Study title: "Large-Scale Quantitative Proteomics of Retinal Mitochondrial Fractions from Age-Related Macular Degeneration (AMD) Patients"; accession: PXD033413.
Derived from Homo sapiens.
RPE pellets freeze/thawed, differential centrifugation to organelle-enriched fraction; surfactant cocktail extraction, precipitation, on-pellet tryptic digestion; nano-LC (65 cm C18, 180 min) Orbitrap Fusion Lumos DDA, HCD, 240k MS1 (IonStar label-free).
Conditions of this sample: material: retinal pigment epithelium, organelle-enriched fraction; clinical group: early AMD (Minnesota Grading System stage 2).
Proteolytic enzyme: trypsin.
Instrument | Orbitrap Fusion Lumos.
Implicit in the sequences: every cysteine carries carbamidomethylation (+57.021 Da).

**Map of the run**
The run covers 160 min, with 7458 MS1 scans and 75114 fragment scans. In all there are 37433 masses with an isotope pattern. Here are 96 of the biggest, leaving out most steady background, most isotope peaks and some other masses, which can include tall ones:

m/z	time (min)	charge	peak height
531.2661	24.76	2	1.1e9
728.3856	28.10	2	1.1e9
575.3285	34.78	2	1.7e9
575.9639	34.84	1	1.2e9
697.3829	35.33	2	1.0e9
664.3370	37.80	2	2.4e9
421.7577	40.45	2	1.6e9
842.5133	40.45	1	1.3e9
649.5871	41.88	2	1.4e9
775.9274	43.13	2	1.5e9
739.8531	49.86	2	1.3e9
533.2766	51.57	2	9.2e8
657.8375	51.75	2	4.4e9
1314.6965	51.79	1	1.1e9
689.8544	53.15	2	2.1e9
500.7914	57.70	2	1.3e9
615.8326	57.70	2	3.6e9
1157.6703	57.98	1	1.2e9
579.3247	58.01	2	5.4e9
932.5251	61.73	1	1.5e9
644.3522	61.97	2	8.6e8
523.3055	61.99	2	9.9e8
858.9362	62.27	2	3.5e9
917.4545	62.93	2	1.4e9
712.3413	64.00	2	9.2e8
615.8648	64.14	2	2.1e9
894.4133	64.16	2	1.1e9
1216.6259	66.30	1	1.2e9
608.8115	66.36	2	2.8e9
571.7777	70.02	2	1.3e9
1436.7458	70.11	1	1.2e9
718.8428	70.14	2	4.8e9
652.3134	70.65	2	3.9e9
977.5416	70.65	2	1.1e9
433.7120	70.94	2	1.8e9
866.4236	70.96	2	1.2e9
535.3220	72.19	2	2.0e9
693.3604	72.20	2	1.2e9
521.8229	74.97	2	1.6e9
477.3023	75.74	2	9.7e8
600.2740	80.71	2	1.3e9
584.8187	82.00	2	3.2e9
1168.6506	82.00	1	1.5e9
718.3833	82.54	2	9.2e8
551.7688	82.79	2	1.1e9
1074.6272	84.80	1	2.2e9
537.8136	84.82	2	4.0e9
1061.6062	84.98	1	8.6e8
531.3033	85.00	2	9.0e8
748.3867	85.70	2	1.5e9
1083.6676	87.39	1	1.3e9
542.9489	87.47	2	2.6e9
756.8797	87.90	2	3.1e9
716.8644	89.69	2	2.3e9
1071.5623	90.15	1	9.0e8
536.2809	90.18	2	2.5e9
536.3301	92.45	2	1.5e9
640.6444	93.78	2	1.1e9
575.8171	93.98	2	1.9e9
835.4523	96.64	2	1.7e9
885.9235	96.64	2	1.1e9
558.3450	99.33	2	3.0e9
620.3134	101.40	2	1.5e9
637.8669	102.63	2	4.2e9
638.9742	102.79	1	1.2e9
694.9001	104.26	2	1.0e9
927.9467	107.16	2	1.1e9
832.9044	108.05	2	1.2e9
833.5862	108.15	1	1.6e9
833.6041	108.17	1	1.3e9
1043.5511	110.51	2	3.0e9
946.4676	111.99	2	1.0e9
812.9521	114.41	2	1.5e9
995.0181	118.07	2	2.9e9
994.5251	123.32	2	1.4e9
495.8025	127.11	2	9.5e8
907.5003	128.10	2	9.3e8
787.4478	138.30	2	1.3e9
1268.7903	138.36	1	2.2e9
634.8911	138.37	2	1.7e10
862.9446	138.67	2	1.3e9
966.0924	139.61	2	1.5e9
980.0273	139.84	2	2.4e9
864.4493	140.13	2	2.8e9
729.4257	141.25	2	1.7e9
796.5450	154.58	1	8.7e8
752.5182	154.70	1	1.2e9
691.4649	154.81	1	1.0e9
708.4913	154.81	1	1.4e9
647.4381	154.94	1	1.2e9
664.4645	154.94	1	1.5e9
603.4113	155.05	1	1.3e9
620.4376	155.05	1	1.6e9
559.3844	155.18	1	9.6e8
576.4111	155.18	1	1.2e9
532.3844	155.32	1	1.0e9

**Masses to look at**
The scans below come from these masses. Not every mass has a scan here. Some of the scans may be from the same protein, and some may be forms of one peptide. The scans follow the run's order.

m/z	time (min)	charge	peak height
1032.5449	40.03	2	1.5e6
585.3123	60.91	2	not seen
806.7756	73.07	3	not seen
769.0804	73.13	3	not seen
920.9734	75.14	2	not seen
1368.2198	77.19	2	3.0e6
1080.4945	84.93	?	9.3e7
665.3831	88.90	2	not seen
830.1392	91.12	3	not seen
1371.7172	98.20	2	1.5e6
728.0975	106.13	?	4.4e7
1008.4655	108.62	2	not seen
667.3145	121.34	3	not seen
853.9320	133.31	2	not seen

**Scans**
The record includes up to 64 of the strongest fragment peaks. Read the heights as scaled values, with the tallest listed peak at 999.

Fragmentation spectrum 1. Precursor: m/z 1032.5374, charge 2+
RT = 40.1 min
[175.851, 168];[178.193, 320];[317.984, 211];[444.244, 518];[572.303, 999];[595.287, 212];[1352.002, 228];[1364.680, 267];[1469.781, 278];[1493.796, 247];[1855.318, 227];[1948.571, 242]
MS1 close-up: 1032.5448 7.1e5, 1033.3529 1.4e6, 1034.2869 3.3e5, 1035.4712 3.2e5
Peak assignments:
m/z 572.303: y5
m/z 1469.781: y13
m/z 595.287: b6
m/z 1364.680: b13
Leading candidate: ASELGHSLNENVLKPAQEK (0.60); anything else (0.40)
Source protein: ADP-ribosylation factor GTPase-activating protein 1 (ARFGAP1, Q8N6T3), if the peptide is right

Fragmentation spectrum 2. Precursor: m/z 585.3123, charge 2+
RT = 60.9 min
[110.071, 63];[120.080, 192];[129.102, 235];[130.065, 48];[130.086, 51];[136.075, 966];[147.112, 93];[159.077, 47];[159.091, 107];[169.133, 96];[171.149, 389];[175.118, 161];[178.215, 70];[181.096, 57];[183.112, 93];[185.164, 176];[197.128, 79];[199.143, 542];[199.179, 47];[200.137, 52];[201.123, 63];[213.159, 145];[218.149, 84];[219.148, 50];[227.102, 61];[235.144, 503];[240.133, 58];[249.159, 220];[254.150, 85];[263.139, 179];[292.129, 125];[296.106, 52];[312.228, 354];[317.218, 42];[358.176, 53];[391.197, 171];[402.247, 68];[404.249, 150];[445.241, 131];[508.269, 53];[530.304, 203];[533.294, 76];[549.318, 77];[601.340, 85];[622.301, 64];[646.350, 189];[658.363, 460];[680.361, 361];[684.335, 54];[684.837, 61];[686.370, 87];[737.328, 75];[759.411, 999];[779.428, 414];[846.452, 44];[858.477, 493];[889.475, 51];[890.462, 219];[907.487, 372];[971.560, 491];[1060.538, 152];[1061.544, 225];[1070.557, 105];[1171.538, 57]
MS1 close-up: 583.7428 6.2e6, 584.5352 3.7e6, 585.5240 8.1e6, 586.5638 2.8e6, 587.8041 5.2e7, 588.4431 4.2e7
Peak assignments:
m/z 147.112: y1 +K
m/z 218.149: y2 +A
m/z 317.218: y3 +V
m/z 404.249: y4 +S
m/z 533.294: y5 +E
m/z 680.361: y6 +F
m/z 779.428: y7 +V
m/z 907.487: y8 +Q
m/z 1070.557: y9 +Y
m/z 263.139: b2 +VY
m/z 391.197: b3 +Q
m/z 129.102: y1-H2O
m/z 130.086: y1-NH3
m/z 200.137: y2-H2O
m/z 201.123: y2-NH3
m/z 889.475: y8-H2O
m/z 890.462: y8-NH3
m/z 445.241: y8-H2O++
m/z 235.144: a2
m/z 120.080: immonium F
m/z 136.075: immonium Y
Leading candidate: VYQVFESVAK (0.99)
Source protein: 2-methoxy-6-polyprenyl-1,4-benzoquinol methylase, mitochondrial (COQ5, Q5HYK3)
Probably co-isolated: VVLVTGAGAGLGR/2 at m/z 585.35, with y1 175.118, b2 199.143, b3 312.228, y4 402.247, y6 530.304, y7 601.340, y8 658.363, y9 759.411, y10 858.477, y11 971.560

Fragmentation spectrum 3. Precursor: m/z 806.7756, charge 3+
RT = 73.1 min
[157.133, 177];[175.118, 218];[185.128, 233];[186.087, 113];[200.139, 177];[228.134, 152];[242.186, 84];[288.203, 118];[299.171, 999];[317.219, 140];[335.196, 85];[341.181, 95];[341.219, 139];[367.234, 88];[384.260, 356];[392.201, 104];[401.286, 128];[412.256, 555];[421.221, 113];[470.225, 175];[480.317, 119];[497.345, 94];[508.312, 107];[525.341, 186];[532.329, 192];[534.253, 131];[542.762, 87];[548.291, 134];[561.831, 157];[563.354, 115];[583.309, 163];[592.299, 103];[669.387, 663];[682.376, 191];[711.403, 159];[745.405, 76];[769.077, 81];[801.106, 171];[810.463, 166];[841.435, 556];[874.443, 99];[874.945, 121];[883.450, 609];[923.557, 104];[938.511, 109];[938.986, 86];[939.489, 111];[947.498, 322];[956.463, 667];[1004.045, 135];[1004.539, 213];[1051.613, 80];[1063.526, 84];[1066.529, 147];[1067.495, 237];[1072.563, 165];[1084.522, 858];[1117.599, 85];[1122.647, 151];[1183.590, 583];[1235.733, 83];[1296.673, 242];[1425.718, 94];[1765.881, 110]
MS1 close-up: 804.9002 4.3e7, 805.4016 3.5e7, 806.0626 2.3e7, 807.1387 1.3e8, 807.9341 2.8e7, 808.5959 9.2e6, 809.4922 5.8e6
Peak assignments:
m/z 175.118: y1 +R
m/z 288.203: y2 +I
m/z 401.286: y3 +I
m/z 532.329: y4 +M
m/z 669.387: y5 +H
m/z 335.196: y5++
m/z 841.435: y7 +GD
m/z 421.221: y7++
m/z 956.463: y8 +D
m/z 1084.522: y9 +Q
m/z 542.762: y9++
m/z 1183.590: y10 +V
m/z 592.299: y10++
m/z 1296.673: y11 +I
m/z 1425.718: y12 +E
m/z 1765.881: y15 +PDK
m/z 883.450: y15++
m/z 947.498: y16++ +K
m/z 1004.045: y17++ +L
m/z 1117.599: y19++ +NL
m/z 745.405: y19+++
m/z 185.128: b2 +IA
m/z 299.171: b3 +N
m/z 412.256: b4 +L
m/z 525.341: b5 +L
m/z 1122.647: b10
m/z 561.831: b10++
m/z 1235.733: b11 +I
m/z 384.260: y3-NH3
m/z 470.225: y8-NH3++
m/z 1067.495: y9-NH3
m/z 534.253: y9-NH3++
m/z 874.443: y15-H2O++
m/z 874.945: y15-NH3++
m/z 938.986: y16-NH3++
m/z 508.312: b5-NH3
m/z 367.234: b7-NH3++
m/z 157.133: a2
m/z 497.345: a5
m/z 801.106: parent-NH3+++
m/z 186.087: internal AN
m/z 200.139: internal NL-CO
m/z 228.134: internal NL
m/z 242.186: internal LK
m/z 341.181: internal KPD
m/z 341.219: internal NLL
m/z 583.309: internal PDKEI
m/z 682.376: internal PDKEIV
m/z 939.489: y16-NH3++ isotope
m/z 1004.539: y17++ isotope
Leading candidate: IANLLKPDKEIVQDGDHMIIR (0.99)
Source protein: Retinol-binding protein 1 (RBP1, P09455)

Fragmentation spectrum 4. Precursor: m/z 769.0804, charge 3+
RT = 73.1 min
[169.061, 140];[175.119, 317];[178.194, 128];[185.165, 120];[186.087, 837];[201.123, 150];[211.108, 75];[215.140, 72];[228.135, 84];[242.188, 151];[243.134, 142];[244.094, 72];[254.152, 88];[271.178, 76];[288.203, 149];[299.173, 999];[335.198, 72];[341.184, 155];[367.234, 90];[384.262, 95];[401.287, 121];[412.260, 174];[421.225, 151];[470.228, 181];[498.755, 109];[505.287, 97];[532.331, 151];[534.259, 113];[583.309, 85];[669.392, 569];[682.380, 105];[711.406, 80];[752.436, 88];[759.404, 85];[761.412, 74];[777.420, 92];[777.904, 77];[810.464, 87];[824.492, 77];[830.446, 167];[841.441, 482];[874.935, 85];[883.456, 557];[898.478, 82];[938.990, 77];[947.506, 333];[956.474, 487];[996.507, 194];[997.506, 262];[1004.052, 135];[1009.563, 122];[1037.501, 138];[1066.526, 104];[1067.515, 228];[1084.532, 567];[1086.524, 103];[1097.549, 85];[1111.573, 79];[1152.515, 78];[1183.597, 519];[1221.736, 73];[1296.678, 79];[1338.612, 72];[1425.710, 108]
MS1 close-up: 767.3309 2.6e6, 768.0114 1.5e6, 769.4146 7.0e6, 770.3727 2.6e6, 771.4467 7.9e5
Compared with scan 3, the neutral mass is about 113.09 Da lighter. Recurring here: that scan's y8, y9, y10, y11, y12, y15++, y16++ and y17++. Shifted by that mass, divided by the ion's charge: scan 3's b3 to 186.087 (b2 here), b4 to 299.173 (b3 here), b5 to 412.260 (b4 here), b10 to 1009.563 (b9 here), b10++ to 505.287 (b9++ here).
Peak assignments:
m/z 175.119: y1 +R
m/z 288.203: y2 +I
m/z 401.287: y3 +I
m/z 532.331: y4 +M
m/z 669.392: y5 +H
m/z 335.198: y5++
m/z 841.441: y7 +GD
m/z 421.225: y7++
m/z 956.474: y8 +D
m/z 1084.532: y9 +Q
m/z 1183.597: y10 +V
m/z 1296.678: y11 +I
m/z 1425.710: y12 +E
m/z 777.420: y13++ +K
m/z 883.456: y15++ +PD
m/z 947.506: y16++ +K
m/z 1004.052: y17++ +L
m/z 186.087: b2 +AN
m/z 299.173: b3 +L
m/z 412.260: b4 +L
m/z 752.436: b7 +KPD
m/z 1009.563: b9 +KE
m/z 505.287: b9++
m/z 1221.736: b11 +IV
m/z 761.412: b14++ +QDG
m/z 384.262: y3-NH3
m/z 470.228: y8-NH3++
m/z 1066.526: y9-H2O
m/z 1067.515: y9-NH3
m/z 534.259: y9-NH3++
m/z 874.935: y15-NH3++
m/z 938.990: y16-NH3++
m/z 169.061: b2-NH3
m/z 271.178: a3
m/z 215.140: internal EI-CO
m/z 228.135: internal NL
m/z 242.188: internal LK
m/z 243.134: internal EI
m/z 244.094: internal QD
m/z 341.184: internal KPD
m/z 583.309: internal PDKEI
m/z 682.380: internal PDKEIV
Leading candidate: ANLLKPDKEIVQDGDHMIIR (0.99)
Source protein: Retinol-binding protein 1 (RBP1, P09455)

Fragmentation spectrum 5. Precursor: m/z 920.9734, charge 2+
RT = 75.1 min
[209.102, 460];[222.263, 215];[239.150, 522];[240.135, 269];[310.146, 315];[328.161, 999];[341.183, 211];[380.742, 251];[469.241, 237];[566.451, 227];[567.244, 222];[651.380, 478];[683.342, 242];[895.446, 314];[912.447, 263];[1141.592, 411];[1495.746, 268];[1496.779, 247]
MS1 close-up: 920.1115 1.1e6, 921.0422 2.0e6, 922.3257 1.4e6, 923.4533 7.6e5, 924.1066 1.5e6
Peak assignments:
m/z 328.161: y3 +HAT
m/z 651.380: y6 +PLI
m/z 895.446: y8 +DE
m/z 1141.592: y10 +FV
m/z 310.146: y3-H2O
m/z 239.150: b2-H2O
m/z 240.135: b2-NH3
m/z 341.183: b3-NH3
m/z 469.241: b4-H2O
m/z 683.342: b6-NH3
m/z 1496.779: b13-NH3
m/z 912.447: parent-NH3++
m/z 209.102: internal HA
Leading candidate: QKTENVFVDEPLIHAT (0.90)
Source protein: Kinectin (KTN1, Q86UP2)

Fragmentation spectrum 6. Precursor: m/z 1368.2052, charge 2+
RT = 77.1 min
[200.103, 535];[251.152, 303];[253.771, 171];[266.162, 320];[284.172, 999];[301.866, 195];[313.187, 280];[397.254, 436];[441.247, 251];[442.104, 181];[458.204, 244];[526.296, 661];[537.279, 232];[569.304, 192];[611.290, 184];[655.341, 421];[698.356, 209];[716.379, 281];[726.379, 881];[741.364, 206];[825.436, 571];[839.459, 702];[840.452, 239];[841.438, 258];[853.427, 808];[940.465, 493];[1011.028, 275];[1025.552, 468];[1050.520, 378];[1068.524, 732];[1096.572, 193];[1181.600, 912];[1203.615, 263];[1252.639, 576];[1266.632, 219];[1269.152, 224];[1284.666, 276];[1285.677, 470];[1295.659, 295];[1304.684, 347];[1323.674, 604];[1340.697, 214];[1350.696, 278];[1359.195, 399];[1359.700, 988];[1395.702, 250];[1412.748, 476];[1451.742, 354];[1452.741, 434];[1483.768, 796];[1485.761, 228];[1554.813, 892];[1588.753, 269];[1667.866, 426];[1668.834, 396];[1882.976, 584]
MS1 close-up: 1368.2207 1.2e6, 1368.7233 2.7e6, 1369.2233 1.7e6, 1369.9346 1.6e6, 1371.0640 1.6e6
Peak assignments:
m/z 284.172: y2 +HK
m/z 397.254: y3 +L
m/z 526.296: y4 +E
m/z 655.341: y5 +E
m/z 726.379: y6 +A
m/z 839.459: y7 +L
m/z 1025.552: y9 +SV
m/z 1284.666: y12 +TSA
m/z 1412.748: y13 +Q
m/z 1483.768: y14 +A
m/z 1554.813: y15 +A
m/z 1667.866: y16 +I
m/z 1882.976: y18 +SQ
m/z 200.103: b2 +AQ
m/z 313.187: b3 +I
m/z 441.247: b4 +Q
m/z 569.304: b5 +Q
m/z 716.379: b6 +F
m/z 853.427: b7 +H
m/z 940.465: b8 +S
m/z 1068.524: b9 +Q
m/z 1181.600: b10 +I
m/z 1252.639: b11 +A
m/z 1323.674: b12 +A
m/z 1451.742: b13 +Q
m/z 266.162: y2-H2O
m/z 1395.702: y13-NH3
m/z 825.436: y16-H2O++
m/z 1203.615: y22-NH3++
m/z 698.356: b6-H2O
m/z 1050.520: b9-H2O
m/z 1096.572: b21-H2O++
m/z 1359.195: parent-H2O++
m/z 1359.700: parent-NH3++
m/z 251.152: internal LH
m/z 1452.741: b13 isotope
Leading candidate: AQIQQFHSQIAAQTSASVLAEELHK (0.99)
Source protein: Kinectin (KTN1, Q86UP2)

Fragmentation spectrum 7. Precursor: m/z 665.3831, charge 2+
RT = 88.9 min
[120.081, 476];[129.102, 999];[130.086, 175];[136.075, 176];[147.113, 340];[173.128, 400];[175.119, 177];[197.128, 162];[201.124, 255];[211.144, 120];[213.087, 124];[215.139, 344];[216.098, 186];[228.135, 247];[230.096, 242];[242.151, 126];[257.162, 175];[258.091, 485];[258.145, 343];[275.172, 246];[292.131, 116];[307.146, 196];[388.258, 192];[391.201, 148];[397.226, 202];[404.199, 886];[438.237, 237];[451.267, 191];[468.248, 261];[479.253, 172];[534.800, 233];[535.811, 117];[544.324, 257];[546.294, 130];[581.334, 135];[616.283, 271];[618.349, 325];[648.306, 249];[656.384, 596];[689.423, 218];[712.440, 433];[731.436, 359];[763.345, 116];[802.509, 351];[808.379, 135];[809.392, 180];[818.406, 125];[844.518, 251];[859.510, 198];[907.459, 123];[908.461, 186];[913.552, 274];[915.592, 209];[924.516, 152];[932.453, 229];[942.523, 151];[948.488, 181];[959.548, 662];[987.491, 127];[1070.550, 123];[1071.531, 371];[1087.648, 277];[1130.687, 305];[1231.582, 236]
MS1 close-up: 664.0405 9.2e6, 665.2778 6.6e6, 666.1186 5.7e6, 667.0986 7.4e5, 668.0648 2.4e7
Peak assignments:
m/z 147.113: y1 +K
m/z 275.172: y2 +Q
m/z 388.258: y3 +L
m/z 618.349: y5 +TE
m/z 731.436: y6 +L
m/z 844.518: y7 +L
m/z 959.548: y8 +D
m/z 1087.648: y9 +K
m/z 544.324: y9++
m/z 942.523: b8
m/z 129.102: y1-H2O
m/z 130.086: y1-NH3
m/z 257.162: y2-H2O
m/z 258.145: y2-NH3
m/z 535.811: y9-NH3++
m/z 468.248: b4-H2O
m/z 581.334: b5-H2O
m/z 924.516: b8-H2O
m/z 215.139: a2
m/z 656.384: parent-H2O++
Leading candidate: ELKDLLTELQK (0.99)
Source protein: Kinectin (KTN1, Q86UP2)

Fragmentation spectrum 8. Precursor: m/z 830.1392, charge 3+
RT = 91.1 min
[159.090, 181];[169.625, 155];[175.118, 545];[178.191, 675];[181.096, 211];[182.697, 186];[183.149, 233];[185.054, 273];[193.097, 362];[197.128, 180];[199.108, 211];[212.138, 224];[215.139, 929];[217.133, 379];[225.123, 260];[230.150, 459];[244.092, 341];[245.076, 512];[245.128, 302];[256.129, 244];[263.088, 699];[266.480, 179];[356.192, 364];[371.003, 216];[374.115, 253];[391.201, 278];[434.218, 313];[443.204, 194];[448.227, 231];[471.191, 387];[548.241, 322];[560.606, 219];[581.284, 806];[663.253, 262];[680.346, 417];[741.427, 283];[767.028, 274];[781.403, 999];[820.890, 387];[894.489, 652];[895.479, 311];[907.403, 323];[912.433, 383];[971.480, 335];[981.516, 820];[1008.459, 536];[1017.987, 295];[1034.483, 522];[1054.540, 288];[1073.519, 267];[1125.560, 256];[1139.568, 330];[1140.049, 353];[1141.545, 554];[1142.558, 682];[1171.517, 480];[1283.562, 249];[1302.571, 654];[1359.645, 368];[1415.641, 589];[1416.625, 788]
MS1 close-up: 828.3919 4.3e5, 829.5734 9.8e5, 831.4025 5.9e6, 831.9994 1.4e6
Peak assignments: none made
Leading candidate: not identified

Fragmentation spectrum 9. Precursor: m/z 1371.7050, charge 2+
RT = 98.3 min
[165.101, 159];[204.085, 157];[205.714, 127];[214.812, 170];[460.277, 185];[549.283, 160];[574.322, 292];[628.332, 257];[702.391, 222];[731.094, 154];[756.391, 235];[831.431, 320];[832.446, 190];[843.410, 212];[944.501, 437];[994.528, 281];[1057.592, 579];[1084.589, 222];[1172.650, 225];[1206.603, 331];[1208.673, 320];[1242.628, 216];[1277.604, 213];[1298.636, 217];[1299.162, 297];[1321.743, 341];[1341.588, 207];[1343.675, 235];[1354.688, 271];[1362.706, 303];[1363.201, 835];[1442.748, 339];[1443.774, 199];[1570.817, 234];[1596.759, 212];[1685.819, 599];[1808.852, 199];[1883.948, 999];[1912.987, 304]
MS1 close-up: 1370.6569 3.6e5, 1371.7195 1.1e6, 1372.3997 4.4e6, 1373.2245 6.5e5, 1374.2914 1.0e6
Peak assignments:
m/z 460.277: y4
m/z 574.322: y5 +N
m/z 702.391: y6 +Q
m/z 831.431: y7 +E
m/z 944.501: y8 +L
m/z 1057.592: y9 +I
m/z 756.391: b6
m/z 1084.589: b9 +SLQ
m/z 1343.675: b11 +MQ
m/z 1442.748: b12 +V
m/z 1570.817: b13 +Q
m/z 1685.819: b14 +D
m/z 843.410: b14++
m/z 1206.603: b20++
m/z 1298.636: b22++ +AL
m/z 1362.706: parent-H2O++
m/z 1363.201: parent-NH3++
Leading candidate: RVNKEESLQMQVQDILEQNEALK (0.99)
Source protein: Kinectin (KTN1, Q86UP2)

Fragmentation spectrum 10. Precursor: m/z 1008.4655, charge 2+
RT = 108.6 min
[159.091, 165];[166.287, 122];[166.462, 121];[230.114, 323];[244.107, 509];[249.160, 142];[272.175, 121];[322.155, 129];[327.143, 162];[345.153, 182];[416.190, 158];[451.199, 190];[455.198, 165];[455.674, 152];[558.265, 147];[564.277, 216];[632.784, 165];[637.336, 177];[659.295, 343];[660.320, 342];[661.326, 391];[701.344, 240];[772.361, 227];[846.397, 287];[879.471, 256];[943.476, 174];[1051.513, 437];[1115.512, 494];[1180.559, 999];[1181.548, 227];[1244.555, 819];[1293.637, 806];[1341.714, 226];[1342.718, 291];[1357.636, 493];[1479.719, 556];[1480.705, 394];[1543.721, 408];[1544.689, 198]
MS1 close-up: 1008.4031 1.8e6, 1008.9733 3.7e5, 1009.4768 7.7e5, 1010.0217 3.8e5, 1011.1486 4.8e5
Peak assignments:
m/z 322.155: y2 +M(+15.99)R
m/z 451.199: y3 +E
m/z 564.277: y4 +L
m/z 701.344: y5 +H
m/z 943.476: y7 +EL
m/z 1115.512: y9 +GD
m/z 558.265: y9++
m/z 1244.555: y10 +E
m/z 1357.636: y11 +I
m/z 1543.721: y12 +W
m/z 772.361: y12++
m/z 244.107: b2 +GW
m/z 345.153: b3 +T
m/z 659.295: b5 +QW
m/z 637.336: y5-CH4SO
m/z 879.471: y7-CH4SO
m/z 1051.513: y9-CH4SO
m/z 1180.559: y10-CH4SO
m/z 1293.637: y11-CH4SO
m/z 1479.719: y12-CH4SO
m/z 327.143: b3-H2O
m/z 455.198: b4-H2O
m/z 230.114: internal TQ
m/z 416.190: internal WTQ
m/z 159.091: immonium W
Leading candidate: GWTQWIEGDELHLEM(+15.99)R (0.99)
Source protein: Retinol-binding protein 1 (RBP1, P09455)

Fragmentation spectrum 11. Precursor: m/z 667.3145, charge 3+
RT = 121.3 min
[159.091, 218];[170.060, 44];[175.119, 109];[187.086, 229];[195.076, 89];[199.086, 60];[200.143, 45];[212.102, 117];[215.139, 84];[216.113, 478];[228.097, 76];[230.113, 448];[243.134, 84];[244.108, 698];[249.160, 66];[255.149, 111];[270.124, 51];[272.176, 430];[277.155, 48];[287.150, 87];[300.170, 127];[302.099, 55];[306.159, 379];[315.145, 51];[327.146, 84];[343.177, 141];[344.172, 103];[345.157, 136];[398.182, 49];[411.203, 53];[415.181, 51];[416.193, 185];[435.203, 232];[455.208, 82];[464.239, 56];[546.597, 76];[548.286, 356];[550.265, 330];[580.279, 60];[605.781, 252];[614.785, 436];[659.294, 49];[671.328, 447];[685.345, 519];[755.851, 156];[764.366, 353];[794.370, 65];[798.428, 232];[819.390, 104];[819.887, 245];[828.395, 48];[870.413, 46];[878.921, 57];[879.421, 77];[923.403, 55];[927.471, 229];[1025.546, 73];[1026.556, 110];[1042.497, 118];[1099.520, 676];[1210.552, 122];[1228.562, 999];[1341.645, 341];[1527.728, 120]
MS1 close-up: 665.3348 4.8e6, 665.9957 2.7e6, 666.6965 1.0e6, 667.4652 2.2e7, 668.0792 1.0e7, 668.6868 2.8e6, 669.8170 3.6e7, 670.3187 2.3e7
Against scan 10, the neutral mass is about 15.99 Da lighter. Shared peaks include scan 10's b2, b3 and b5. Moved by the same mass: that scan's y2 to 306.159, y3 to 435.203, y4 to 548.286, y5 to 685.345, y7 to 927.471.
Peak assignments:
m/z 175.119: y1 +R
m/z 306.159: y2 +M
m/z 435.203: y3 +E
m/z 548.286: y4 +L
m/z 685.345: y5 +H
m/z 343.177: y5++
m/z 798.428: y6 +L
m/z 927.471: y7 +E
m/z 464.239: y7++
m/z 1042.497: y8 +D
m/z 1099.520: y9 +G
m/z 550.265: y9++
m/z 1228.562: y10 +E
m/z 614.785: y10++
m/z 1341.645: y11 +I
m/z 671.328: y11++
m/z 1527.728: y12 +W
m/z 764.366: y12++
m/z 828.395: y13++ +Q
m/z 878.921: y14++ +T
m/z 244.108: b2 +GW
m/z 345.157: b3 +T
m/z 659.294: b5 +QW
m/z 1210.552: y10-H2O
m/z 605.781: y10-H2O++
m/z 755.851: y12-NH3++
m/z 819.390: y13-H2O++
m/z 819.887: y13-NH3++
m/z 870.413: y14-NH3++
m/z 327.146: b3-H2O
m/z 455.208: b4-H2O
m/z 216.113: a2
m/z 212.102: internal TQ-H2O
m/z 215.139: internal IE-CO
m/z 230.113: internal TQ
m/z 243.134: internal IE
m/z 272.176: internal WI-CO
m/z 287.150: internal QW-CO
m/z 300.170: internal WI
m/z 302.099: internal EGD
m/z 315.145: internal QW
m/z 398.182: internal WTQ-H2O
m/z 415.181: internal IEGD
m/z 416.193: internal WTQ
m/z 159.091: immonium W
m/z 879.421: y14++ isotope
Leading candidate: GWTQWIEGDELHLEMR (0.99)
Source protein: Retinol-binding protein 1 (RBP1, P09455)

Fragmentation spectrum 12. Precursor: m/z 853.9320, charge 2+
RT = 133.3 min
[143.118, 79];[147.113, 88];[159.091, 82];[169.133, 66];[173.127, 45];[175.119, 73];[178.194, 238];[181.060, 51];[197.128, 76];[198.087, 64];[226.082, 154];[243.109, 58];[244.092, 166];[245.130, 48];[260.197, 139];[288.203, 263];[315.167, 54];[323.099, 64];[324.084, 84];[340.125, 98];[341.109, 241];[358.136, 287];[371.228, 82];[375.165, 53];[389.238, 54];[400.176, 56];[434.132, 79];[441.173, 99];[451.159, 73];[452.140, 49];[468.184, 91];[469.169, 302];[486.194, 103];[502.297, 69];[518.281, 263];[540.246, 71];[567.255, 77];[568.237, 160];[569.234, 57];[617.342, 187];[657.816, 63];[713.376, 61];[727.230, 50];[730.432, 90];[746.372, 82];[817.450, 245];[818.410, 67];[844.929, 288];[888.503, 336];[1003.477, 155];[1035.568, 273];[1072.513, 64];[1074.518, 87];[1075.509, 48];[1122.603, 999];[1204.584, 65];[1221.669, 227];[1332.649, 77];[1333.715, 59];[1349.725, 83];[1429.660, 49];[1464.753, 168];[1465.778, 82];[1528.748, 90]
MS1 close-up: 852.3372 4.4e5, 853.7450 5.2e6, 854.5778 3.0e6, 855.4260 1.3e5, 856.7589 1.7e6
Peak assignments:
m/z 147.113: y1 +K
m/z 260.197: y2 +L
m/z 389.238: y3 +E
m/z 518.281: y4 +E
m/z 730.432: y6 +LV
m/z 888.503: y8 +AS
m/z 1035.568: y9 +F
m/z 1122.603: y10 +S
m/z 1221.669: y11 +V
m/z 1349.725: y12 +Q
m/z 1464.753: y13 +D
m/z 243.109: b2 +QN
m/z 358.136: b3 +D
m/z 486.194: b4 +Q
m/z 371.228: y3-H2O
m/z 226.082: b2-NH3
m/z 340.125: b3-H2O
m/z 341.109: b3-NH3
m/z 468.184: b4-H2O
m/z 469.169: b4-NH3
m/z 567.255: b5-H2O
m/z 568.237: b5-NH3
m/z 1072.513: b10-H2O
m/z 1429.660: b13-H2O
m/z 844.929: parent-H2O++
m/z 244.092: internal DQ
m/z 315.167: internal QVS
Leading candidate: QNDQVSFASLVEELK (0.99)
Source protein: Kinectin (KTN1, Q86UP2)

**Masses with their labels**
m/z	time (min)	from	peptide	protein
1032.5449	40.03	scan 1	ASELGHSLNENVLKPAQEK (uncertain)	ARFGAP1, if the peptide is right
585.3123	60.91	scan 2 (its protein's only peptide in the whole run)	VYQVFESVAK	COQ5 (rests on one peptide)
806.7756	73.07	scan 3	IANLLKPDKEIVQDGDHMIIR	RBP1
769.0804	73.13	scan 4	ANLLKPDKEIVQDGDHMIIR	RBP1
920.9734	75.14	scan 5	QKTENVFVDEPLIHAT	KTN1
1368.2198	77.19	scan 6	AQIQQFHSQIAAQTSASVLAEELHK	KTN1
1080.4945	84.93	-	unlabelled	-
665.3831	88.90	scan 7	ELKDLLTELQK	KTN1
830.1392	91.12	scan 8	unlabelled	-
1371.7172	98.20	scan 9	RVNKEESLQMQVQDILEQNEALK	KTN1
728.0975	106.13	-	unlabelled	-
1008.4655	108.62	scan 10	GWTQWIEGDELHLEM(+15.99)R	RBP1
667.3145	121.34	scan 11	GWTQWIEGDELHLEMR	RBP1
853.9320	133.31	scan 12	QNDQVSFASLVEELK	KTN1

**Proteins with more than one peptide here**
- Scans 3, 4, 10 and 11: 3 peptides of Retinol-binding protein 1 (RBP1, P09455). These scans cover residues 33-53 and 106-121 of its 135 residues.
- Scans 5, 6, 7, 9 and 12: 5 peptides of Kinectin (KTN1, Q86UP2). These scans cover residues 216-231, 560-607, 786-800 and 1229-1239 of its 1357 residues.